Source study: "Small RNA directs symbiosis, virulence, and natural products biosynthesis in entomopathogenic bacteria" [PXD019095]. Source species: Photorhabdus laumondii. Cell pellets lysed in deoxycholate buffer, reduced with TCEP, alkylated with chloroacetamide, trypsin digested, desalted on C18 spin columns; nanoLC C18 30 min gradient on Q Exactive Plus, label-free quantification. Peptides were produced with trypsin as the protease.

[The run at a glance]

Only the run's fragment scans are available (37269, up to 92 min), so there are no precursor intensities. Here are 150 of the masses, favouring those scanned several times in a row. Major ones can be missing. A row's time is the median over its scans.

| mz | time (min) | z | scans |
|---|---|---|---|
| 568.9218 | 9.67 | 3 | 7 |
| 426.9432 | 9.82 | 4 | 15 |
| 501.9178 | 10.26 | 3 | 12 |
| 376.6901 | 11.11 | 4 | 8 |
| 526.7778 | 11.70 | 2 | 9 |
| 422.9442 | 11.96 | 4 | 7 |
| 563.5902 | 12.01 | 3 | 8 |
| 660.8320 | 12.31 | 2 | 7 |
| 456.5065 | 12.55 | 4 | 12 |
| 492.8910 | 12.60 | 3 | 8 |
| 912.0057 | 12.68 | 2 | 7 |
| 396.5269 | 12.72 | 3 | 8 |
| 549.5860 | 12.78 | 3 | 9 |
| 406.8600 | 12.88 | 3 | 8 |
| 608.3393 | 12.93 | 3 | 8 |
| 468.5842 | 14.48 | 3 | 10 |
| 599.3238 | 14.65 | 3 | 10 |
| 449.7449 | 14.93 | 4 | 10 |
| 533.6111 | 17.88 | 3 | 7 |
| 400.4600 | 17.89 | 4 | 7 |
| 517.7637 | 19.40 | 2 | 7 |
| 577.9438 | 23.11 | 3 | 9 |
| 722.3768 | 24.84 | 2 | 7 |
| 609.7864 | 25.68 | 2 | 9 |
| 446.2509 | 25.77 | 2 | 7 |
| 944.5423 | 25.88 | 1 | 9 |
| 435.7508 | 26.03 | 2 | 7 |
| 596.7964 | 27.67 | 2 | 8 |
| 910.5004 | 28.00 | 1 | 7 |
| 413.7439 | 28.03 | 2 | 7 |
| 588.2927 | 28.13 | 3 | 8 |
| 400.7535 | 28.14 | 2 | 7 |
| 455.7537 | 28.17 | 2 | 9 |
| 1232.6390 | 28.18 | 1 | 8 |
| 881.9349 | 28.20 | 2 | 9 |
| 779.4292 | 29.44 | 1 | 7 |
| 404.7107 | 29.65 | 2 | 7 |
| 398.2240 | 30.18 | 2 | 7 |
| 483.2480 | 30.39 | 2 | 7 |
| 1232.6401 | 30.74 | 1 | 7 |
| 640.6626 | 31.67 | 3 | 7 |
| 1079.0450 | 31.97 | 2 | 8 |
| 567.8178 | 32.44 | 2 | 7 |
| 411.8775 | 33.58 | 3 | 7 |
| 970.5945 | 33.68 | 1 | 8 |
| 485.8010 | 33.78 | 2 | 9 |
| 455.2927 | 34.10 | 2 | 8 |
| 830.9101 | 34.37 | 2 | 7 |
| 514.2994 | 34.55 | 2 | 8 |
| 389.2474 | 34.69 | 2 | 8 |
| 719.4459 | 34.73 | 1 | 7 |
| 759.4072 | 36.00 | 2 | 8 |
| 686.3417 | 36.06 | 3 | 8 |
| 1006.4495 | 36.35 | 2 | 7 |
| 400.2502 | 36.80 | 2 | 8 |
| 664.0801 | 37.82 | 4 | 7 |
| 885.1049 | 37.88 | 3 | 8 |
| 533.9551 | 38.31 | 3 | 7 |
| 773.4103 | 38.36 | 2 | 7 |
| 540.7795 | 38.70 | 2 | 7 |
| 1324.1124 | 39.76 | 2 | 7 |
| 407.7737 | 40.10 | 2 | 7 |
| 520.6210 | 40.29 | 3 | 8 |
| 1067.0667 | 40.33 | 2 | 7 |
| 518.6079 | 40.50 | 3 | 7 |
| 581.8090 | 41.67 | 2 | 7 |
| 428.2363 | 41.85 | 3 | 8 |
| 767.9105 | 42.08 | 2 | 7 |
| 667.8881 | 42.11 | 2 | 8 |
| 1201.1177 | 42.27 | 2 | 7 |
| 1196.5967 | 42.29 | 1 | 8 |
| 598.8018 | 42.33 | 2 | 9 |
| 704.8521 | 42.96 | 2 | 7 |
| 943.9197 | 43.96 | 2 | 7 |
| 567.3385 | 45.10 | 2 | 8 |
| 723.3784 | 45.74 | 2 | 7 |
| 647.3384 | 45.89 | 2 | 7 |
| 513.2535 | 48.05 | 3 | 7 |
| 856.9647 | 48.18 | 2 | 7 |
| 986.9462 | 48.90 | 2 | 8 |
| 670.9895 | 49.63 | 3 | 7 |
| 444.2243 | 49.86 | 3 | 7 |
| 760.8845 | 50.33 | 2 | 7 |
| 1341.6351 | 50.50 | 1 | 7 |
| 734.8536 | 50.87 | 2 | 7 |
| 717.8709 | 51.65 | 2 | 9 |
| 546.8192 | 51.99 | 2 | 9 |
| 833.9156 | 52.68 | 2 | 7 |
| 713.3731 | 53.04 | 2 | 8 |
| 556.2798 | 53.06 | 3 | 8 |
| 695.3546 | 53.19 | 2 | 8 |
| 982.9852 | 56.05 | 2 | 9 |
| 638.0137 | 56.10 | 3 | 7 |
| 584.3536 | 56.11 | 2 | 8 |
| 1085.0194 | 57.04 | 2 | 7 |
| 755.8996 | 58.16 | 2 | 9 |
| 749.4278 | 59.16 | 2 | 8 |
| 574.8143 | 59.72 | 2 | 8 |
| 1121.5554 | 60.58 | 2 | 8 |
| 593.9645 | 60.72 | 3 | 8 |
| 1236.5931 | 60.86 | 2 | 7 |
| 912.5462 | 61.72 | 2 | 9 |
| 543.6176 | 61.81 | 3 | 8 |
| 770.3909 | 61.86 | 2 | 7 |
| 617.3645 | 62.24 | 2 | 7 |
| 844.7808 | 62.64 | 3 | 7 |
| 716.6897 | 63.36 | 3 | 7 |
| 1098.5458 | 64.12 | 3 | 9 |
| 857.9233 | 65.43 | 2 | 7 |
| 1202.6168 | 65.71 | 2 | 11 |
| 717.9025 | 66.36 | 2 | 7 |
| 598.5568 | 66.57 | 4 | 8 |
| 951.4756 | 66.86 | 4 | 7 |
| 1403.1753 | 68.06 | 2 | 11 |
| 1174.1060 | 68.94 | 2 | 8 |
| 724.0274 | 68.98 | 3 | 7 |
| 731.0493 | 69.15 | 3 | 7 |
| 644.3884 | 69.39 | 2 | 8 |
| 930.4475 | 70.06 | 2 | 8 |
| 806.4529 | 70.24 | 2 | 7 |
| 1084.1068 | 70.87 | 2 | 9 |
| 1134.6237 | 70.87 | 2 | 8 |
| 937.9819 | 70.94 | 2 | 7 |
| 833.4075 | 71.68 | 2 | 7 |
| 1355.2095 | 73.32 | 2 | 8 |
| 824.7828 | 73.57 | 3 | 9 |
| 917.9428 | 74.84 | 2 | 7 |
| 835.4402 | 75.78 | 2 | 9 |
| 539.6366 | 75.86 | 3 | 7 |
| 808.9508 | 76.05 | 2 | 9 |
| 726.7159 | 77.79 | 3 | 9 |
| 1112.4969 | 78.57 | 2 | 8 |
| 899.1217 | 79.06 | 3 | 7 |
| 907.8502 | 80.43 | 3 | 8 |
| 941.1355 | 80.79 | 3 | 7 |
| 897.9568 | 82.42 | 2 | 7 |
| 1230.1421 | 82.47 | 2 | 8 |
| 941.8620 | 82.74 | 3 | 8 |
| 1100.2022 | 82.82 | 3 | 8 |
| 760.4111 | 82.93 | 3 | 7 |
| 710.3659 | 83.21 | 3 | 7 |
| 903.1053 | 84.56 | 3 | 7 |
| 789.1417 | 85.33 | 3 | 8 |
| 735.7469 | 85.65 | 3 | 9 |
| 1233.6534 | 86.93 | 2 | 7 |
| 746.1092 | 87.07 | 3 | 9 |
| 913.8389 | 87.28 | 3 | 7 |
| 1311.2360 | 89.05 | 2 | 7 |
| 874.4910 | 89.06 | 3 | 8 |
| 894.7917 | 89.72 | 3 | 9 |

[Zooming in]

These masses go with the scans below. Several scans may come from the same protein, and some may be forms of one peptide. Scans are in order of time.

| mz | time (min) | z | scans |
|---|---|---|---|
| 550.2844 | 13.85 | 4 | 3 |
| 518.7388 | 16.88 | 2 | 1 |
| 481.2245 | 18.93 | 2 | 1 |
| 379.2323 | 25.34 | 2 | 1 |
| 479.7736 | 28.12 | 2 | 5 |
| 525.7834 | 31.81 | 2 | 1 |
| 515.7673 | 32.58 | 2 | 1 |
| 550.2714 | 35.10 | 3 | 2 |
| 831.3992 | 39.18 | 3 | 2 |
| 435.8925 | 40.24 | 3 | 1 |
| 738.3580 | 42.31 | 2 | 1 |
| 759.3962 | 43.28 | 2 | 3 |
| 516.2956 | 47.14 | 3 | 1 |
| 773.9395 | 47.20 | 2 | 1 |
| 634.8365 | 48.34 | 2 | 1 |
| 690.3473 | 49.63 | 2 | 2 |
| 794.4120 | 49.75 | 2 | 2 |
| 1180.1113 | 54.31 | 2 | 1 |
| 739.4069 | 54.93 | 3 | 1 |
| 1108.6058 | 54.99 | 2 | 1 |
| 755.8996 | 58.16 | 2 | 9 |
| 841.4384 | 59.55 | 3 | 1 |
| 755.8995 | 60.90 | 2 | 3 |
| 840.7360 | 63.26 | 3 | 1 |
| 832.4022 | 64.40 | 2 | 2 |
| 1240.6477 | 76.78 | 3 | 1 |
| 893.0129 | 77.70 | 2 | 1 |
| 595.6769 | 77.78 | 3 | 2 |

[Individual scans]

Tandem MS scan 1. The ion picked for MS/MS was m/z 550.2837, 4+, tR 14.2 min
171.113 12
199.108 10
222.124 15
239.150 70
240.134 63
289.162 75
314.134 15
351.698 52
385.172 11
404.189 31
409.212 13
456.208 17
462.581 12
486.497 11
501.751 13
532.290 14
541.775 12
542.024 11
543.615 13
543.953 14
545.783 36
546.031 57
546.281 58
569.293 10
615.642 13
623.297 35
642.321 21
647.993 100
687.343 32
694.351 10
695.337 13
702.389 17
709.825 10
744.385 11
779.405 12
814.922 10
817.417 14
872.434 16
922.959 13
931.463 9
Sequences that fit: unknown

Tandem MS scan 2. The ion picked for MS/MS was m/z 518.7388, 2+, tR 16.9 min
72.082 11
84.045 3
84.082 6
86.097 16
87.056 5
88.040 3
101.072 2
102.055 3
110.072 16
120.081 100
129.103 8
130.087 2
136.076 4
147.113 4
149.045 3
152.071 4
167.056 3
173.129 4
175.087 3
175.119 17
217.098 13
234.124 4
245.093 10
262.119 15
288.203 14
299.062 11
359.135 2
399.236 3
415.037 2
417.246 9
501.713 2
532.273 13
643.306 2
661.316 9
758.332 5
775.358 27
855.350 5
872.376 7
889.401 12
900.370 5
Sequences that fit: {"FNNEDEIR": "confident, 99%"}
From: cysteine desulfurase (GPY51_16320, A0A6L9JNF9)
Fragment ions: 120.081 (Imm-F) | 775.358 (y(6)) | 175.119 (y(1)) | 86.097 (Imm-L/I) | 262.119 (b(2)) | 288.203 (y(2)) | 532.273 (y(4)) | 889.401 (y(7)) | 245.093 (b(2)-17) | 417.246 (y(3)) | 661.316 (y(5)) | 872.376 (y(7)-17) | 758.332 (y(6)-17) | 87.056 (Imm-N) | 234.124 (a(2)) | 88.040 (Imm-D) | 84.045 (Imm-E-18) | 102.055 (Imm-E) | 399.236 (y(3)-18) | 643.306 (y(5)-18) | 359.135 (b(3)-17)

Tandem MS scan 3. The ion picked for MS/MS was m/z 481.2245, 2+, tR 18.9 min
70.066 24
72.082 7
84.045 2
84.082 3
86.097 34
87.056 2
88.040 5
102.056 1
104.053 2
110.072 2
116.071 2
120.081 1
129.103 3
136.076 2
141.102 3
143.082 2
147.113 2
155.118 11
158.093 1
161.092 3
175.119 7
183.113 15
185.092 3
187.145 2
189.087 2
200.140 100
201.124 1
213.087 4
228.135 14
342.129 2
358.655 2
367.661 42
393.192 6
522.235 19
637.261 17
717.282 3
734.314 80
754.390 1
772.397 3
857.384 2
Sequences that fit: {"NLPDESMR": "confident, 99%"}
From: cysteine desulfurase (GPY51_16320, A0A6L9JNF9)
Fragment ions: 200.140 (a(2)) | 734.314 (y(6)) | 367.661 (y(6)^2) | 86.097 (Imm-L/I) | 70.066 (Imm-P) | 522.235 (y(4)) | 637.261 (y(5)) | 228.135 (b(2)) | 175.119 (y(1)) | 393.192 (y(3)) | 88.040 (Imm-D) | 213.087 (int. PD) | 185.092 (int. PD-28) | 717.282 (y(6)-17) | 342.129 (int. PDE) | 358.655 (y(6)-18^2) | 87.056 (a(1)) | 84.045 (Imm-E-18) | 104.053 (Imm-M) | 102.056 (Imm-E) | 158.093 (y(1)-17)

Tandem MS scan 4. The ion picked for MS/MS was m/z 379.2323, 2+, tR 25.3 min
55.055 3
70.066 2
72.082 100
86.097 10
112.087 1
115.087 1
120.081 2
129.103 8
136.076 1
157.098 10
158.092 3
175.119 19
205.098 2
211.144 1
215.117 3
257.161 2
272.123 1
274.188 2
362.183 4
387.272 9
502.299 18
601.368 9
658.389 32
Sequences that fit: {"VGVDIVR": "confident, 99%"}
From: 4-hydroxy-3-methylbut-2-en-1-yl diphosphate synthase (flavodoxin) (ispG, Q7N706)
Fragment ions: 72.082 (Imm-V) | 658.389 (y(6)) | 175.119 (y(1)) | 502.299 (y(4)) | 157.098 (b(2)) | 86.097 (Imm-L/I) | 387.272 (y(3)) | 601.368 (y(5)) | 129.103 (a(2)) | 158.092 (y(1)-17) | 274.188 (y(2)) | 257.161 (y(2)-17) | 272.123 (int. GVD) | 112.087 (Imm-R-17)

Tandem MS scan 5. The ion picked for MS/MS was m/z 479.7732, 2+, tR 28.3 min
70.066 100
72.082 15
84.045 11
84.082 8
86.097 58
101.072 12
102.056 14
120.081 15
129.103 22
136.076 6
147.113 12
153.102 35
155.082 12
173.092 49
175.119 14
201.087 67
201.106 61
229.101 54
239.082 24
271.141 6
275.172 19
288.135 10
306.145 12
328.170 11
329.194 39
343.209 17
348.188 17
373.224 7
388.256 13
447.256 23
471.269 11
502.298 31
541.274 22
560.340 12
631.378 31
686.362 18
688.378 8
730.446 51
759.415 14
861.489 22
Sequences that fit: {"PMVAIVGGSK": "fairly confident, 90%"}
From: Phosphoglycerate kinase (pgk, Q7N7Z5)
Fragment ions: 70.066 (Imm-P) | 201.106 (a(2)) | 86.097 (Imm-L/I) | 229.101 (b(2)) | 730.446 (y(8)) | 631.378 (y(7)) | 447.256 (y(5)) | 861.489 (y(9)) | 129.103 (y(1)-18) | 348.188 (y(4)) | 72.082 (Imm-V) | 147.113 (y(1)) | 560.340 (y(6)) | 328.170 (b(3)) | 84.082 (Imm-K-17)

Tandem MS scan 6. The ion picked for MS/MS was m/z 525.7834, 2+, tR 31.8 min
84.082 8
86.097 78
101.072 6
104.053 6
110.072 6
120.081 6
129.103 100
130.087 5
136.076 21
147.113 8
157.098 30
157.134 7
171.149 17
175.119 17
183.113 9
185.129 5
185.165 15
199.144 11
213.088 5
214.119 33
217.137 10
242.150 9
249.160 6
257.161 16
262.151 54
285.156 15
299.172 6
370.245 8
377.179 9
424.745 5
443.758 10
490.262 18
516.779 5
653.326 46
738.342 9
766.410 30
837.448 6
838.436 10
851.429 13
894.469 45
Sequences that fit: {"GVGALYIDSR": "confident, 99%"}
From: cysteine desulfurase (GPY51_16320, A0A6L9JNF9)
Fragment ions: 129.103 (a(2)) | 86.097 (Imm-L/I) | 262.151 (y(2)) | 653.326 (y(5)) | 894.469 (y(8)) | 214.119 (b(3)) | 157.098 (b(2)) | 766.410 (y(6)) | 136.076 (Imm-Y) | 490.262 (y(4)) | 175.119 (y(1)) | 257.161 (a(4)) | 285.156 (b(4)) | 377.179 (y(3)) | 242.150 (int. GAL) | 157.134 (int. AL-28) | 837.448 (y(7)) | 516.779 (precursor-18^2) | 185.129 (int. AL)

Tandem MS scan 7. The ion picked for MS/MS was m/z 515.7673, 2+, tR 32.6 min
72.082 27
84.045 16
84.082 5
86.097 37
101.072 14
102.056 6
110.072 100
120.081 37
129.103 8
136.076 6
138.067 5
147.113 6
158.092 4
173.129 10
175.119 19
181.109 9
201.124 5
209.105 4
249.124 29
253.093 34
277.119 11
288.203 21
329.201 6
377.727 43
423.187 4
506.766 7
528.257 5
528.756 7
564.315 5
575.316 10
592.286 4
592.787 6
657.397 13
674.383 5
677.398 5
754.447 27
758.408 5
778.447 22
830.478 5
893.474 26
Sequences that fit: {"HDTLFEIR": "fairly confident, 90%"}
From: S-adenosylmethionine:tRNA ribosyltransferase-isomerase (queA, Q7N0I3)
Fragment ions: 110.072 (Imm-H) | 120.081 (Imm-F) | 86.097 (Imm-L/I) | 253.093 (b(2)) | 249.124 (int. FE-28) | 893.474 (y(7)) | 778.447 (y(6)) | 288.203 (y(2)) | 175.119 (y(1)) | 84.045 (Imm-E-18) | 277.119 (int. FE) | 506.766 (precursor-18^2) | 102.056 (Imm-E) | 564.315 (y(4)) | 677.398 (y(5)) | 158.092 (y(1)-17)

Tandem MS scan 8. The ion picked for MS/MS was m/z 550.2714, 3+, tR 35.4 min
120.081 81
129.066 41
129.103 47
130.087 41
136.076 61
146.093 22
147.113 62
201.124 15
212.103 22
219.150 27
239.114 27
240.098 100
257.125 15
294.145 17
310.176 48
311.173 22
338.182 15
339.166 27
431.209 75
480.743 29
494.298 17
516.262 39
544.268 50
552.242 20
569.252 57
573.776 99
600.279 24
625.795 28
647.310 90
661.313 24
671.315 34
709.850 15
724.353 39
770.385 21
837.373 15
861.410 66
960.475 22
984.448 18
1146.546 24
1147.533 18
Sequences that fit: no reliable match

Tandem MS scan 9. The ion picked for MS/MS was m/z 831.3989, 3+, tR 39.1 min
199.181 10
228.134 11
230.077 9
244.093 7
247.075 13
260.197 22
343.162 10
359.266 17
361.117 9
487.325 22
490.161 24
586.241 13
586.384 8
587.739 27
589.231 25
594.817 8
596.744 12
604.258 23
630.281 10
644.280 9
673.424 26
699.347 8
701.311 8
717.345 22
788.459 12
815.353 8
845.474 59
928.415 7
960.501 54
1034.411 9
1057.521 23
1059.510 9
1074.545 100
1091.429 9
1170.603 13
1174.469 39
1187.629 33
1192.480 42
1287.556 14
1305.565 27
Sequences that fit: unknown

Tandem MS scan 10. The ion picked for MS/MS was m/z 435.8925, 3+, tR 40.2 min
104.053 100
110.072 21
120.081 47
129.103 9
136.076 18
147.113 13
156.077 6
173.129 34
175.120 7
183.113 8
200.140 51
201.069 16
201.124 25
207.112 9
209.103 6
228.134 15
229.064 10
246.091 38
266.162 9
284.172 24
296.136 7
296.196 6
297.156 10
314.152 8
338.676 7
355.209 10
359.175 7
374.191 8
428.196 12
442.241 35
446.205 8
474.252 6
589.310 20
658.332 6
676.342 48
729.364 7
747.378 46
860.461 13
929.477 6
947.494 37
Sequences that fit: {"MNISLASFSAHK": "confident, 99%"}
From: cysteine desulfurase (GPY51_16320, A0A6L9JNF9)
Fragment ions: 104.053 (Imm-M) | 200.140 (int. NI-28) | 676.342 (y(6)) | 120.081 (Imm-F) | 747.378 (y(7)) | 246.091 (b(2)) | 947.494 (y(9)) | 442.241 (y(4)) | 173.129 (int. IS-28) | 201.124 (int. IS) | 284.172 (y(2)) | 110.072 (Imm-H) | 589.310 (y(5)) | 228.134 (int. NI) | 860.461 (y(8)) | 147.113 (y(1)) | 428.196 (b(4)-18) | 229.064 (b(2)-17) | 355.209 (y(3)) | 129.103 (y(1)-18) | 266.162 (y(2)-18) | 183.113 (int. IS-18) | 446.205 (b(4)) | 374.191 (y(7)^2) | 729.364 (y(7)-18) | 359.175 (b(3)) | 338.676 (y(6)^2) | 296.136 (int. SAH) | 474.252 (y(9)^2) | 209.103 (int. AH) | 658.332 (y(6)-18) | 929.477 (y(9)-18)

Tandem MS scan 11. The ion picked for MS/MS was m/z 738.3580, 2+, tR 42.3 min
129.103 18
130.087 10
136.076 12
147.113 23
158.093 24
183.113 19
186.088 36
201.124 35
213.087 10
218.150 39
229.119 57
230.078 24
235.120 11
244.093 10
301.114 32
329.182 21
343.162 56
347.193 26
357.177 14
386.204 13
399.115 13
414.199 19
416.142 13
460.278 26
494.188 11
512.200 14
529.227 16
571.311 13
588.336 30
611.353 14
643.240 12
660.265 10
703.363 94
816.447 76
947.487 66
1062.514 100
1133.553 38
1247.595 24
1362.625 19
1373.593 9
Sequences that fit: {"LDNADMIDQLEAK": "confident, 99%"}
From: 4-hydroxy-3-methylbut-2-en-1-yl diphosphate synthase (flavodoxin) (ispG, Q7N706)
Fragment ions: 1062.514 (y(9)) | 703.363 (y(6)) | 816.447 (y(7)) | 947.487 (y(8)) | 229.119 (b(2)) | 343.162 (b(3)) | 218.150 (y(2)) | 1133.553 (y(10)) | 186.088 (int. NA) | 201.124 (a(2)) | 301.114 (int. DNA) | 588.336 (y(5)) | 347.193 (y(3)) | 460.278 (y(4)) | 1247.595 (y(11)) | 230.078 (int. DN) | 158.093 (int. NA-28) | 147.113 (y(1)) | 329.182 (y(3)-18) | 414.199 (b(4)) | 1362.625 (y(12)) | 129.103 (y(1)-18) | 529.227 (b(5)) | 357.177 (int. IDQ) | 512.200 (b(5)-17) | 571.311 (y(5)-17) | 416.142 (int. DNAD) | 386.204 (a(4)) | 643.240 (b(6)-17) | 244.093 (int. DQ) | 130.087 (y(1)-17) | 660.265 (b(6))

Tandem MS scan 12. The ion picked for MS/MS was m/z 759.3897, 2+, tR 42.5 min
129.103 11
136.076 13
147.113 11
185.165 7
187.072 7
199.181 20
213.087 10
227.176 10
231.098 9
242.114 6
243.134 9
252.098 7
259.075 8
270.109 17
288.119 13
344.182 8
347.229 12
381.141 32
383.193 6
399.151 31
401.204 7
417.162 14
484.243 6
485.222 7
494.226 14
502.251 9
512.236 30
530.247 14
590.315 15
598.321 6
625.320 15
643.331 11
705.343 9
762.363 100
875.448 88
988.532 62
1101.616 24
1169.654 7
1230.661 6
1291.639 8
Sequences that fit: {"EGTELLLGDNESLK": "confident, 99%"}
From: S-adenosylmethionine:tRNA ribosyltransferase-isomerase (queA, Q7N0I3)
Fragment ions: 762.363 (y(7)) | 875.448 (y(8)) | 988.532 (y(9)) | 399.151 (b(4)-18) | 512.236 (b(5)-18) | 1101.616 (y(10)) | 199.181 (int. LL-28) | 270.109 (b(3)-18) | 625.320 (b(6)-18) | 590.315 (y(5)) | 530.247 (b(5)) | 417.162 (b(4)) | 288.119 (b(3)) | 347.229 (y(3)) | 643.331 (b(6)) | 129.103 (y(1)-18) | 147.113 (y(1)) | 213.087 (int. TE-18) | 227.176 (int. LL) | 705.343 (y(6)) | 502.251 (a(5)) | 243.134 (int. EL) | 231.098 (int. TE) | 344.182 (int. TEL) | 187.072 (b(2)) | 401.204 (int. GTEL) | 1230.661 (y(11))

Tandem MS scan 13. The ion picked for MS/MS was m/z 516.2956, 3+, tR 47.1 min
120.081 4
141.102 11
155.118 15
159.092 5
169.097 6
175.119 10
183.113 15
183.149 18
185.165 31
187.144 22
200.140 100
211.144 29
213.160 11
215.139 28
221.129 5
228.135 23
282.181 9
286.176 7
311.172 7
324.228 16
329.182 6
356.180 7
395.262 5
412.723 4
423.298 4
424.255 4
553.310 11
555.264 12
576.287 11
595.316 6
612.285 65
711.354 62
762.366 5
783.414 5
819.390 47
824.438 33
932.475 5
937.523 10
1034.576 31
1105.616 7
Sequences that fit: {"NITLAPLIVGGGHER": "confident, 99%"}
From: cysteine desulfurase (GPY51_16320, A0A6L9JNF9)
Fragment ions: 200.140 (a(2)) | 612.285 (y(6)) | 711.354 (y(7)) | 824.438 (y(8)) | 1034.576 (y(10)) | 185.165 (int. IV-28) | 211.144 (int. PL) | 215.139 (int. IT) | 228.135 (b(2)) | 187.144 (int. IT-28) | 183.149 (int. PL-28) | 324.228 (int. PLI) | 555.264 (y(5)) | 553.310 (y(11)^2) | 213.160 (int. IV) | 141.102 (int. AP-28) | 937.523 (y(9)) | 175.119 (y(1)) | 282.181 (int. LAP) | 1105.616 (y(11)) | 311.172 (b(3)-18) | 286.176 (int. TLA) | 356.180 (y(7)^2) | 329.182 (b(3)) | 169.097 (int. AP) | 395.262 (int. LAPL) | 423.298 (int. PLIV) | 412.723 (y(8)^2) | 424.255 (b(4)-18)

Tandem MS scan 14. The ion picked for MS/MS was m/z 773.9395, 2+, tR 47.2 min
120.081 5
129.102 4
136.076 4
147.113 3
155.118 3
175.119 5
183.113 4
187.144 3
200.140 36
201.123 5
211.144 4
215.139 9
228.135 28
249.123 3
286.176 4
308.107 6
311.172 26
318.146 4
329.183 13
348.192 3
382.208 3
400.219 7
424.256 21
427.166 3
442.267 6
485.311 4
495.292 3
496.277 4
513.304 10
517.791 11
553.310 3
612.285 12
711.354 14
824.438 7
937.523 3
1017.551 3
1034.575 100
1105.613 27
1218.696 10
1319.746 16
The same neutral mass as scan 13, in a different charge state and at about the same time. Recurring here: scan 13's y(1), y(6), y(7), y(8), y(9), y(10), y(11) and y(11)^2.
Sequences that fit: {"NITLAPLIVGGGHER": "confident, 99%"}
From: cysteine desulfurase (GPY51_16320, A0A6L9JNF9)
Fragment ions: 1034.575 (y(10)) | 200.140 (a(2)) | 228.135 (b(2)) | 1105.613 (y(11)) | 311.172 (b(3)-18) | 424.256 (b(4)-18) | 1319.746 (y(13)) | 711.354 (y(7)) | 329.183 (b(3)) | 612.285 (y(6)) | 517.791 (y(10)^2) | 1218.696 (y(12)) | 513.304 (b(5)) | 215.139 (int. IT) | 824.438 (y(8)) | 442.267 (b(4)) | 175.119 (y(1)) | 286.176 (int. TLA) | 211.144 (int. PL) | 496.277 (b(5)-17) | 485.311 (a(5)) | 937.523 (y(9)) | 553.310 (y(11)^2) | 495.292 (b(5)-18) | 1017.551 (y(10)-17) | 187.144 (int. IT-28)

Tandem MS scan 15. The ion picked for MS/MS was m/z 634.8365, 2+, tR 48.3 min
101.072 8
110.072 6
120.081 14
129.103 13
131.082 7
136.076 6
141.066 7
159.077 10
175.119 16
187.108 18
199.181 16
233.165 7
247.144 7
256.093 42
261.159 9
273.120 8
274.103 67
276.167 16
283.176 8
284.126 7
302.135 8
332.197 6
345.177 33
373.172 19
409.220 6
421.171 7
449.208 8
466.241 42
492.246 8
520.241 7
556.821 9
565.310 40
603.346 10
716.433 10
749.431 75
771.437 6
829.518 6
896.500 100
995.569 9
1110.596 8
Sequences that fit: {"ASDVFLAVGAYR": "confident, 99%"}
From: 4-hydroxy-3-methylbut-2-en-1-yl diphosphate synthase (flavodoxin) (ispG, Q7N706)
Fragment ions: 896.500 (y(8)) | 749.431 (y(7)) | 274.103 (b(3)) | 466.241 (y(4)) | 256.093 (b(3)-18) | 565.310 (y(5)) | 345.177 (a(4)) | 373.172 (b(4)) | 175.119 (y(1)) | 120.081 (Imm-F) | 159.077 (b(2)) | 995.569 (y(9)) | 261.159 (int. FL) | 492.246 (a(5)) | 302.135 (int. SDV) | 449.208 (int. SDVF) | 1110.596 (y(10)) | 141.066 (b(2)-18) | 233.165 (int. FL-28) | 131.082 (a(2)) | 284.126 (int. SDV-18) | 520.241 (b(5)) | 247.144 (int. VF) | 136.076 (Imm-Y) | 409.220 (y(3)) | 332.197 (int. FLA)

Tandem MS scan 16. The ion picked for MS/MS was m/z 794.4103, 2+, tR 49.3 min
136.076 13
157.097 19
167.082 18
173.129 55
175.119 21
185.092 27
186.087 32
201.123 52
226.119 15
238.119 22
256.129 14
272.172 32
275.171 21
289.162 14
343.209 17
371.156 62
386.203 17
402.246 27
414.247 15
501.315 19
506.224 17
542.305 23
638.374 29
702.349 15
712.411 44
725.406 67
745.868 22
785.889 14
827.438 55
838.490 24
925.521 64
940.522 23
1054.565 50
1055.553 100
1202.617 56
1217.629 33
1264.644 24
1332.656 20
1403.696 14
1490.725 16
Sequences that fit: unidentified
Part of the spectrum fits: SLGQFNLDGIQAAPR (2+), giving 175.119 (y(1)) | 201.123 (b(2)) | 272.172 (y(2)) | 343.209 (y(3)) | 386.203 (b(4)) | 414.247 (y(4)) | 542.305 (y(5)) | 712.411 (y(7)) | 827.438 (y(8)) | 940.522 (y(9)) | 1054.565 (y(10))

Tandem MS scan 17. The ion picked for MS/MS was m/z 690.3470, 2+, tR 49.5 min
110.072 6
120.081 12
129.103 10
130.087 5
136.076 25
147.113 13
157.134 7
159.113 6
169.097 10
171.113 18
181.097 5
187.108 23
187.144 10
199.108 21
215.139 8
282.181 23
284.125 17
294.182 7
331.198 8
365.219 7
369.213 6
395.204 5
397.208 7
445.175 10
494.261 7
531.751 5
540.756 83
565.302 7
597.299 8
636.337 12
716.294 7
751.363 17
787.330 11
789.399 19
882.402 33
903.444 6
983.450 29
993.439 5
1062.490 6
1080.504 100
Sequences that fit: {"VSIPTMDAAEAFK": "confident, 99%"}
From: 4-hydroxy-3-methylbut-2-en-1-yl diphosphate synthase (flavodoxin) (ispG, Q7N706)
Fragment ions: 1080.504 (y(10)) | 540.756 (y(10)^2) | 882.402 (y(8)) | 983.450 (y(9)) | 187.108 (b(2)) | 282.181 (b(3)-18) | 199.108 (int. PT) | 171.113 (int. PT-28) | 751.363 (y(7)) | 147.113 (y(1)) | 636.337 (y(6)) | 120.081 (Imm-F) | 129.103 (y(1)-18) | 445.175 (int. PTMD) | 169.097 (b(2)-18) | 597.299 (y(11)^2) | 494.261 (y(4)) | 294.182 (y(2)) | 365.219 (y(3)) | 565.302 (y(5)) | 159.113 (a(2)) | 1062.490 (y(10)-18) | 181.097 (int. PT-18) | 130.087 (y(1)-17) | 531.751 (y(10)-18^2)

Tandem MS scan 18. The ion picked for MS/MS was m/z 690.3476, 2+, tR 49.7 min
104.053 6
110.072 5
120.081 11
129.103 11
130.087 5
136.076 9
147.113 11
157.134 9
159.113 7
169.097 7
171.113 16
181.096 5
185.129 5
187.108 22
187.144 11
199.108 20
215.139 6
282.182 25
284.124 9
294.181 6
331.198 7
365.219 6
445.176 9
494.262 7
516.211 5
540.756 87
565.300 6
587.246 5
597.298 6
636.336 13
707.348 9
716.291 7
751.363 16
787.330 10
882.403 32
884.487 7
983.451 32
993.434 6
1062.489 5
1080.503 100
Same precursor as scan 17 and at about the same time. Shared peaks include scan 17's y(5), y(6), y(7), y(8), y(9), y(10), y(10)^2 and y(11)^2.
Sequences that fit: {"VSIPTMDAAEAFK": "confident, 99%"}
From: 4-hydroxy-3-methylbut-2-en-1-yl diphosphate synthase (flavodoxin) (ispG, Q7N706)
Fragment ions: 1080.503 (y(10)) | 540.756 (y(10)^2) | 882.403 (y(8)) | 983.451 (y(9)) | 282.182 (b(3)-18) | 187.108 (b(2)) | 199.108 (int. PT) | 171.113 (int. PT-28) | 751.363 (y(7)) | 636.336 (y(6)) | 147.113 (y(1)) | 129.103 (y(1)-18) | 120.081 (Imm-F) | 445.176 (int. PTMD) | 169.097 (b(2)-18) | 494.262 (y(4)) | 159.113 (a(2)) | 597.298 (y(11)^2) | 565.300 (y(5)) | 294.181 (y(2)) | 365.219 (y(3)) | 104.053 (Imm-M) | 587.246 (int. PTMDAA) | 1062.489 (y(10)-18) | 181.096 (int. PT-18) | 516.211 (int. PTMDA) | 130.087 (y(1)-17)

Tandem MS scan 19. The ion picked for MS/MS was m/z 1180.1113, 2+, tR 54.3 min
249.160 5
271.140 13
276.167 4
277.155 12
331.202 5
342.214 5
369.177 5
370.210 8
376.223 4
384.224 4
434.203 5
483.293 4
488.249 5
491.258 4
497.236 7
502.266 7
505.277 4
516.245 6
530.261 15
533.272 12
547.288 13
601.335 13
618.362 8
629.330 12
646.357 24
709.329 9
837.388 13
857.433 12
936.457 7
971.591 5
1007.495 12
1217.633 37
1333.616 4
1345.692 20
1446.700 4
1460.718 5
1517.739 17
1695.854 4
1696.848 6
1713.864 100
Sequences that fit: {"IYVGNVPVGDGAPIAVQSMTNTR": "confident, 99%"}
From: 4-hydroxy-3-methylbut-2-en-1-yl diphosphate synthase (flavodoxin) (ispG, Q7N706)
Fragment ions: 1713.864 (y(17)) | 1217.633 (y(11)) | 646.357 (b(6)) | 1345.692 (y(13)) | 1517.739 (y(15)) | 530.261 (b(5)-17) | 271.140 (int. VGN) | 837.388 (y(7)) | 547.288 (b(5)) | 857.433 (y(17)^2) | 629.330 (b(6)-17) | 277.155 (b(2)) | 1007.495 (y(9)) | 709.329 (y(6)) | 618.362 (a(6)) | 370.210 (int. VGNV) | 936.457 (y(8)) | 497.236 (int. PVGDGA) | 1696.848 (y(17)-17) | 434.203 (int. YVGN) | 249.160 (a(2)) | 369.177 (int. PVGD) | 1460.718 (y(14)) | 491.258 (y(4)) | 276.167 (y(2)) | 376.223 (b(3)) | 1695.854 (y(17)-18)

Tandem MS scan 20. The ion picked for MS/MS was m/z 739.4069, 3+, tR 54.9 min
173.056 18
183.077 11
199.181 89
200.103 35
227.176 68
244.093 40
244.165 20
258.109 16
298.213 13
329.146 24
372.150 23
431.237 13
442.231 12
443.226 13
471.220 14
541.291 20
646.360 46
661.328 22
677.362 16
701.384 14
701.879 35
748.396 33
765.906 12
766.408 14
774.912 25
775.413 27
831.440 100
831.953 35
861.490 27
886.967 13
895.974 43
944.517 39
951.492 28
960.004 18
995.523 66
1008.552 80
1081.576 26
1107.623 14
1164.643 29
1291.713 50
Sequences that fit: {"LLAQEIEQPLHLGITEAGGAR": "confident, 99%"}
From: 4-hydroxy-3-methylbut-2-en-1-yl diphosphate synthase (flavodoxin) (ispG, Q7N706)
Fragment ions: 831.440 (y(9)) | 199.181 (a(2)) | 227.176 (b(2)) | 995.523 (y(19)^2) | 1291.713 (y(13)) | 646.360 (y(13)^2) | 895.974 (y(17)^2) | 944.517 (y(10)) | 701.879 (y(14)-17^2) | 200.103 (int. AQ) | 951.492 (y(18)-17^2) | 775.413 (y(15)^2 iso1) | 1081.576 (y(11)) | 774.912 (y(15)^2) | 329.146 (int. AQE) | 661.328 (y(7)) | 541.291 (y(11)^2) | 960.004 (y(18)^2) | 258.109 (int. QE) | 701.384 (y(14)-18^2) | 766.408 (y(15)-18^2 iso1) | 298.213 (b(3)) | 886.967 (y(17)-18^2) | 431.237 (y(5)) | 442.231 (int. LAQE) | 765.906 (y(15)-18^2)
Probably co-isolated: DGAAGVFLAANTFPK (2+), giving 173.056 (b(2)) | 244.093 (b(3)) | 244.165 (y(2)) | 372.150 (b(5)) | 471.220 (b(6)) | 677.362 (y(6)) | 748.396 (y(7)) | 861.490 (y(8)) | 1008.552 (y(9)) | 1107.623 (y(10)) | 1164.643 (y(11))

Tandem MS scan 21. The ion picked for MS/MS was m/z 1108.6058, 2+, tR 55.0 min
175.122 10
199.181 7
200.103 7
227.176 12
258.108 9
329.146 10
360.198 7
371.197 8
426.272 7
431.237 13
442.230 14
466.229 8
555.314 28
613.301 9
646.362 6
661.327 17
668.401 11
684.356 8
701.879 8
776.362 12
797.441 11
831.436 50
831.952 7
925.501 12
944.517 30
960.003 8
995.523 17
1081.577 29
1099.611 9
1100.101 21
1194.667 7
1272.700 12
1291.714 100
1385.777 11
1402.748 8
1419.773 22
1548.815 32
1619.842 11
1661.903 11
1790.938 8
Same neutral mass as scan 20, in a different charge state and at about the same time. Recurring here: that scan's y(7), y(9), y(10), y(11), y(13), y(13)^2, y(18)^2 and y(19)^2.
Sequences that fit: {"LLAQEIEQPLHLGITEAGGAR": "confident, 99%"}
From: 4-hydroxy-3-methylbut-2-en-1-yl diphosphate synthase (flavodoxin) (ispG, Q7N706)
Fragment ions: 1291.714 (y(13)) | 831.436 (y(9)) | 1548.815 (y(15)) | 944.517 (y(10)) | 1081.577 (y(11)) | 555.314 (b(5)) | 1419.773 (y(14)) | 1100.101 (precursor-17^2) | 995.523 (y(19)^2) | 661.327 (y(7)) | 442.230 (int. LAQE) | 431.237 (y(5)) | 1272.700 (b(11)) | 925.501 (b(8)) | 227.176 (b(2)) | 1661.903 (y(16)) | 797.441 (b(7)) | 668.401 (b(6)) | 1385.777 (b(12)) | 175.122 (y(1)) | 329.146 (int. AQE) | 1099.611 (precursor-18^2) | 258.108 (int. QE) | 371.197 (int. QEI) | 701.879 (y(14)-17^2) | 1402.748 (y(14)-17) | 1790.938 (y(17)) | 960.003 (y(18)^2) | 360.198 (y(4)) | 426.272 (b(4)) | 200.103 (int. AQ) | 1194.667 (y(12)) | 199.181 (a(2)) | 646.362 (y(13)^2)

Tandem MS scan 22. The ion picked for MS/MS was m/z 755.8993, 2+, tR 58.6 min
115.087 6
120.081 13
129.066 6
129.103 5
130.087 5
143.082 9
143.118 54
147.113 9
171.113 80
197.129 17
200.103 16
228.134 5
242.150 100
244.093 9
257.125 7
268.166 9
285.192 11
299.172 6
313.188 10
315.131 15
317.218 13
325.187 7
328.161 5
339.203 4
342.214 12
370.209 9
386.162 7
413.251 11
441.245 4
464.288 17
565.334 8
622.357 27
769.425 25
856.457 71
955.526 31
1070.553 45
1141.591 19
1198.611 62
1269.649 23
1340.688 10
Sequences that fit: {"GLAAGADVSFGTFGLK": "confident, 99%"}
From: Large ribosomal subunit protein uL16 (rplP, Q7MYF8)
Fragment ions: 242.150 (b(3)) | 171.113 (b(2)) | 856.457 (y(8)) | 1198.611 (y(12)) | 143.118 (a(2)) | 1070.553 (y(10)) | 955.526 (y(9)) | 622.357 (y(6)) | 769.425 (y(7)) | 1269.649 (y(13)) | 1141.591 (y(11)) | 464.288 (y(4)) | 200.103 (int. AAG) | 315.131 (int. AGAD) | 120.081 (Imm-F) | 317.218 (y(3)) | 342.214 (a(5)) | 413.251 (a(6)) | 285.192 (a(4)) | 313.188 (b(4)) | 1340.688 (y(14)) | 143.082 (int. AA) | 147.113 (y(1)) | 370.209 (b(5)) | 244.093 (int. GAD) | 565.334 (y(5)) | 129.066 (int. AG) | 115.087 (int. AA-28) | 130.087 (y(1)-17) | 129.103 (y(1)-18) | 441.245 (b(6))

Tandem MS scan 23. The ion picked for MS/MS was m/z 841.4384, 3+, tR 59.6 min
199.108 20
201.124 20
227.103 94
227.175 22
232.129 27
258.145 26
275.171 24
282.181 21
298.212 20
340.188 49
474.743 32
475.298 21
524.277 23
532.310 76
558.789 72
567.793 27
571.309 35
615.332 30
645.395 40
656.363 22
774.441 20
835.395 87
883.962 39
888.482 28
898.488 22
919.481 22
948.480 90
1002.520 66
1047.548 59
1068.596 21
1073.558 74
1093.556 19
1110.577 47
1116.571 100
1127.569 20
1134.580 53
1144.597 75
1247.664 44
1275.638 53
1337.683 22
Sequences that fit: {"AIRDDTYLVSIMAANNEIGSIQK": "confident, 99%"}
From: cysteine desulfurase (GPY51_16320, A0A6L9JNF9)
Fragment ions: 1116.571 (b(10)-18) | 948.480 (b(8)) | 835.395 (b(7)) | 532.310 (y(5)) | 1144.597 (y(11)) | 1073.558 (y(10)) | 558.789 (b(10)-18^2) | 1002.520 (y(9)) | 1047.548 (b(9)) | 1275.638 (y(12)) | 1134.580 (b(10)) | 1247.664 (b(11)) | 645.395 (y(6)) | 474.743 (b(8)^2) | 615.332 (b(11)-18^2) | 888.482 (y(8)) | 567.793 (b(10)^2) | 258.145 (y(2)-17) | 275.171 (y(2)) | 524.277 (b(9)^2) | 201.124 (int. SI) | 1127.569 (y(11)-17) | 774.441 (y(7))

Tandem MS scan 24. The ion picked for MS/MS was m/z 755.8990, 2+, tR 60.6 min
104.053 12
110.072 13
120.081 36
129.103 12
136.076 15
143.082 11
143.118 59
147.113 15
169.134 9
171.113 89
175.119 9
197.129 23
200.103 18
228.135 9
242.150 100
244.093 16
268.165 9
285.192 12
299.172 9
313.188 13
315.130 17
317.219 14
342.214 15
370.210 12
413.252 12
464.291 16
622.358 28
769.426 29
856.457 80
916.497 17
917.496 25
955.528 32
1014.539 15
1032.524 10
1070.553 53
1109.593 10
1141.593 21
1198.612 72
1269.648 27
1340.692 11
Same precursor as scan 22, but 2 min later. Shared peaks include scan 22's y(7), y(8), y(9), y(10), y(11), y(12), y(13) and y(14).
Sequences that fit: {"GLAAGADVSFGTFGLK": "confident, 99%"}
From: Large ribosomal subunit protein uL16 (rplP, Q7MYF8)
Fragment ions: 242.150 (b(3)) | 171.113 (b(2)) | 856.457 (y(8)) | 1198.612 (y(12)) | 143.118 (a(2)) | 1070.553 (y(10)) | 120.081 (Imm-F) | 955.528 (y(9)) | 769.426 (y(7)) | 622.358 (y(6)) | 1269.648 (y(13)) | 1141.593 (y(11)) | 200.103 (int. AAG) | 315.130 (int. AGAD) | 244.093 (int. GAD) | 464.291 (y(4)) | 147.113 (y(1)) | 342.214 (a(5)) | 317.219 (y(3)) | 313.188 (b(4)) | 129.103 (y(1)-18) | 285.192 (a(4)) | 370.210 (b(5)) | 1340.692 (y(14)) | 143.082 (int. AA)

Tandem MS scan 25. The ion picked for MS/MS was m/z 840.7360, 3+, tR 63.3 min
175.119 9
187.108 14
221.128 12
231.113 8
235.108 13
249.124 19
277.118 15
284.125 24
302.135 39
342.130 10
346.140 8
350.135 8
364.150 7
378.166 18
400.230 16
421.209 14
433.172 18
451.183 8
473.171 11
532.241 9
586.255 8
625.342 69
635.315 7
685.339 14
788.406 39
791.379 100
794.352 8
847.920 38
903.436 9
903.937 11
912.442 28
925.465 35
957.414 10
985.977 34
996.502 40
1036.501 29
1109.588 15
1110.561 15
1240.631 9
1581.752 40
Sequences that fit: {"VSDFTFELPDEMIAHYPQPQR": "confident, 99%"}
From: S-adenosylmethionine:tRNA ribosyltransferase-isomerase (queA, Q7N0I3)
Fragment ions: 791.379 (y(13)^2) | 625.342 (y(5)) | 996.502 (y(8)) | 1581.752 (y(13)) | 788.406 (y(6)) | 302.135 (b(3)) | 847.920 (y(14)^2) | 925.465 (y(7)) | 985.977 (y(16)^2) | 1036.501 (b(9)) | 912.442 (y(15)^2) | 284.125 (b(3)-18) | 249.124 (int. FT) | 378.166 (int. TFE) | 400.230 (y(3)) | 277.118 (int. FE) | 1109.588 (y(9)) | 187.108 (b(2)) | 685.339 (y(11)^2) | 221.128 (int. FT-28) | 903.937 (y(15)-17^2) | 473.171 (int. PDEM) | 342.130 (int. PDE) | 175.119 (y(1)) | 903.436 (y(15)-18^2) | 1240.631 (y(10)) | 532.241 (b(5)-18) | 231.113 (int. FT-18) | 346.140 (int. DFT-18) | 586.255 (int. PDEMI) | 350.135 (int. SDF) | 451.183 (int. SDFT) | 364.150 (int. DFT)

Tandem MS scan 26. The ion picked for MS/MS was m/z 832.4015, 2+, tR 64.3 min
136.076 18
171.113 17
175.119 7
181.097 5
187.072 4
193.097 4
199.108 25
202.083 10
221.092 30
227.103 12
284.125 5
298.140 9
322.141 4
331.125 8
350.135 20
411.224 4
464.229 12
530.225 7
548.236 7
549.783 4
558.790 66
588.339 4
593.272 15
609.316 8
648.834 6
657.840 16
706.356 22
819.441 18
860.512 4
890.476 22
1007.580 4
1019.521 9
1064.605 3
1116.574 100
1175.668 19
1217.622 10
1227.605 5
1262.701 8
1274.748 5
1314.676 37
Sequences that fit: {"YGEPTPEALLESAMR": "confident, 99%"}
From: 4-hydroxy-3-methylbut-2-en-1-yl diphosphate synthase (flavodoxin) (ispG, Q7N706)
Fragment ions: 1116.574 (y(10)) | 558.790 (y(10)^2) | 1314.676 (y(12)) | 221.092 (b(2)) | 199.108 (int. PT) | 890.476 (y(8)) | 706.356 (y(6)) | 350.135 (b(3)) | 136.076 (Imm-Y) | 819.441 (y(7)) | 171.113 (int. PT-28) | 657.840 (y(12)^2) | 593.272 (y(5)) | 227.103 (int. EP) | 464.229 (y(4)) | 1217.622 (y(11)) | 1019.521 (y(9)) | 298.140 (int. PEA) | 609.316 (y(11)^2) | 548.236 (b(5)) | 175.119 (y(1)) | 530.225 (b(5)-18) | 648.834 (y(12)-18^2) | 181.097 (int. PT-18) | 284.125 (int. GEP) | 411.224 (int. PEAL) | 193.097 (a(2)) | 187.072 (int. GE) | 549.783 (y(10)-18^2) | 322.141 (a(3))

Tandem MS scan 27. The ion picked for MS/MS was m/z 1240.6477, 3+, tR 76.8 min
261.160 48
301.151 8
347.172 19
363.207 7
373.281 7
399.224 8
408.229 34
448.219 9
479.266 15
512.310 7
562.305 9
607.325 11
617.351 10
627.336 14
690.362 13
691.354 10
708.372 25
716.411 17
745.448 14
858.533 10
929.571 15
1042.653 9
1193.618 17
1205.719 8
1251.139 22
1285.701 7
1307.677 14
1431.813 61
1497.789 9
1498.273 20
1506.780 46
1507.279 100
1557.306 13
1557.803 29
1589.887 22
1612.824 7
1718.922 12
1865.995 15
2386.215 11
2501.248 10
Sequences that fit: no peptide assigned

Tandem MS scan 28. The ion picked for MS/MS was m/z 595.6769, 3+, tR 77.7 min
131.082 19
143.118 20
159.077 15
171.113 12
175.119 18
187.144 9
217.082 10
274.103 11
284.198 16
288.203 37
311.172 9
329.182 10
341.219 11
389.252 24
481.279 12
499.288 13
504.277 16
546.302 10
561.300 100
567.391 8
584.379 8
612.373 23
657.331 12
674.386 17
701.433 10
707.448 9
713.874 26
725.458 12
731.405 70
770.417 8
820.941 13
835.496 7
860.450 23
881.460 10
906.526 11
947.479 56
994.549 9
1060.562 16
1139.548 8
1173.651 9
Sequences that fit: {"SAIGLGILLSEGIGDTLR": "confident, 99%"}
From: 4-hydroxy-3-methylbut-2-en-1-yl diphosphate synthase (flavodoxin) (ispG, Q7N706)
Fragment ions: 561.300 (y(5)) | 731.405 (y(7)) | 947.479 (y(9)) | 288.203 (y(2)) | 389.252 (y(3)) | 860.450 (y(8)) | 612.373 (b(7)) | 131.082 (a(2)) | 175.119 (y(1)) | 674.386 (y(6)) | 1060.562 (y(10)) | 504.277 (y(4)) | 159.077 (b(2)) | 499.288 (b(6)) | 725.458 (b(8)) | 481.279 (b(6)-18) | 341.219 (int. IGLG) | 274.103 (int. SEG) | 329.182 (b(4)) | 217.082 (int. SE) | 1173.651 (y(11)) | 707.448 (b(8)-18) | 311.172 (b(4)-18) | 584.379 (a(7))
Probably co-isolated: GLIALVDTFIK (2+), giving 171.113 (b(2)) | 284.198 (b(3)) | 567.391 (b(6)) | 835.496 (y(7)) | 906.526 (y(8))

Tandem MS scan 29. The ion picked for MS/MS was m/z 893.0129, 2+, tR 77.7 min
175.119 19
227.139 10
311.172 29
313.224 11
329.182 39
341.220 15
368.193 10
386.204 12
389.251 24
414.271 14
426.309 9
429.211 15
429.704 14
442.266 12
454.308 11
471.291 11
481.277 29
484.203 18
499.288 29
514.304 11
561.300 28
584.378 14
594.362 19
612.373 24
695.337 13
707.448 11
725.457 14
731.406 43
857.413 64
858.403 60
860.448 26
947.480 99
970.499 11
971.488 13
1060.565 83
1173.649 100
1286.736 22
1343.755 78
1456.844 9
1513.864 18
The same neutral mass as scan 28, at another charge and at about the same time. Shared peaks include that scan's y(1), y(3), y(5), y(7), y(8), y(9), y(10) and y(11).
Sequences that fit: {"SAIGLGILLSEGIGDTLR": "confident, 99%"}
From: 4-hydroxy-3-methylbut-2-en-1-yl diphosphate synthase (flavodoxin) (ispG, Q7N706)
Fragment ions: 1173.649 (y(11)) | 947.480 (y(9)) | 1060.565 (y(10)) | 1343.755 (y(13)) | 731.406 (y(7)) | 329.182 (b(4)) | 481.277 (b(6)-18) | 311.172 (b(4)-18) | 499.288 (b(6)) | 561.300 (y(5)) | 860.448 (y(8)) | 612.373 (b(7)) | 389.251 (y(3)) | 1286.736 (y(12)) | 175.119 (y(1)) | 594.362 (b(7)-18) | 1513.864 (y(15)) | 341.220 (int. IGLG) | 414.271 (a(5)) | 725.457 (b(8)) | 584.378 (a(7)) | 442.266 (b(5)) | 471.291 (a(6)) | 707.448 (b(8)-18) | 1456.844 (y(14))

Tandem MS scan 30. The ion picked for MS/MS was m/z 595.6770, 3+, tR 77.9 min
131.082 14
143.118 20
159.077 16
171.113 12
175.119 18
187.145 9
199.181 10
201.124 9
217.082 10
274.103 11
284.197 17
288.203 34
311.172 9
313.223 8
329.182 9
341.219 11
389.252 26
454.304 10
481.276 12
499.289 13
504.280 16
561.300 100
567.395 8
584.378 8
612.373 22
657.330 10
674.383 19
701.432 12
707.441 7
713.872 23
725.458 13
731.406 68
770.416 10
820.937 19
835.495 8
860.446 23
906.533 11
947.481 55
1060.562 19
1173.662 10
The same precursor as scan 28 and at about the same time. Recurring here: scan 28's y(3), y(4), y(5), y(6), y(7), y(8), y(9) and y(10).
Sequences that fit: {"SAIGLGILLSEGIGDTLR": "confident, 99%"}
From: 4-hydroxy-3-methylbut-2-en-1-yl diphosphate synthase (flavodoxin) (ispG, Q7N706)
Fragment ions: 561.300 (y(5)) | 731.406 (y(7)) | 947.481 (y(9)) | 288.203 (y(2)) | 389.252 (y(3)) | 860.446 (y(8)) | 612.373 (b(7)) | 1060.562 (y(10)) | 674.383 (y(6)) | 175.119 (y(1)) | 159.077 (b(2)) | 504.280 (y(4)) | 131.082 (a(2)) | 499.289 (b(6)) | 725.458 (b(8)) | 481.276 (b(6)-18) | 341.219 (int. IGLG) | 274.103 (int. SEG) | 217.082 (int. SE) | 311.172 (b(4)-18) | 329.182 (b(4)) | 201.124 (int. LS) | 584.378 (a(7)) | 707.441 (b(8)-18)
Probably co-isolated: GLIALVDTFIK (2+), giving 171.113 (b(2)) | 284.197 (b(3)) | 567.395 (b(6)) | 835.495 (y(7)) | 906.533 (y(8))

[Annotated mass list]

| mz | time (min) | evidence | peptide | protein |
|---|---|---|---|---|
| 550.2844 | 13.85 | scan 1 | not assigned | - |
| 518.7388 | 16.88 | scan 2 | FNNEDEIR | cysteine desulfurase (A0A6L9JNF9) |
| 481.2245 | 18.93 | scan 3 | NLPDESMR | cysteine desulfurase (A0A6L9JNF9) |
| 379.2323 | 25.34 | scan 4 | VGVDIVR | ispG |
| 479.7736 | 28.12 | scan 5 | PMVAIVGGSK | pgk |
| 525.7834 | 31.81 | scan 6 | GVGALYIDSR | cysteine desulfurase (A0A6L9JNF9) |
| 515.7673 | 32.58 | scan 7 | HDTLFEIR | queA |
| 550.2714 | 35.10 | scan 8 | not assigned | - |
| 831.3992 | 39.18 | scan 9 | not assigned | - |
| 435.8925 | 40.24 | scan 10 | MNISLASFSAHK | cysteine desulfurase (A0A6L9JNF9) |
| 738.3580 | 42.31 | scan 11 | LDNADMIDQLEAK | ispG |
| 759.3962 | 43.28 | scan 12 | EGTELLLGDNESLK | queA |
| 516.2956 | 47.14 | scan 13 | NITLAPLIVGGGHER | cysteine desulfurase (A0A6L9JNF9) |
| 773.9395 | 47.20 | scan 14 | NITLAPLIVGGGHER | cysteine desulfurase (A0A6L9JNF9) |
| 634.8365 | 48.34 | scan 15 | ASDVFLAVGAYR | ispG |
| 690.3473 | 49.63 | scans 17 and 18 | VSIPTMDAAEAFK | ispG |
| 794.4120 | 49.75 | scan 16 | not assigned | - |
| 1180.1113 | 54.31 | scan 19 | IYVGNVPVGDGAPIAVQSMTNTR | ispG |
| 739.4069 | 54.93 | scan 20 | LLAQEIEQPLHLGITEAGGAR | ispG |
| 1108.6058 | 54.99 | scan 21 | LLAQEIEQPLHLGITEAGGAR | ispG |
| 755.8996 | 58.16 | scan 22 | GLAAGADVSFGTFGLK | rplP |
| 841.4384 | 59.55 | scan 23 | AIRDDTYLVSIMAANNEIGSIQK | cysteine desulfurase (A0A6L9JNF9) |
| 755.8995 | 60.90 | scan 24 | GLAAGADVSFGTFGLK | rplP |
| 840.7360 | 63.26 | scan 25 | VSDFTFELPDEMIAHYPQPQR | queA |
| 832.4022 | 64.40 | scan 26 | YGEPTPEALLESAMR | ispG |
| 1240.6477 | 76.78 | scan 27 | not assigned | - |
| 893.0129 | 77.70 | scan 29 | SAIGLGILLSEGIGDTLR | ispG |
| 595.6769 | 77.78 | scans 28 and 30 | SAIGLGILLSEGIGDTLR | ispG |

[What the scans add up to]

- Scans 2, 3, 6, 10, 13, 14 and 23: 6 peptides of cysteine desulfurase (GPY51_16320, A0A6L9JNF9). These scans cover residues 140-162, 195-206, 212-221, 224-238, 263-270 and 362-369 of its 393 residues.
- Scans 4, 11, 15, 17, 18, 19, 20, 21, 26, 28, 29 and 30: 8 peptides of 4-hydroxy-3-methylbut-2-en-1-yl diphosphate synthase (flavodoxin) (ispG, Q7N706). These scans cover residues 15-37, 54-73, 149-163, 182-214, 220-237 and 340-352 of its 373 residues.
- Scans 7, 12 and 25: 3 peptides of S-adenosylmethionine:tRNA ribosyltransferase-isomerase (queA, Q7N0I3). These scans cover residues 3-23, 103-116 and 123-130 of its 355 residues.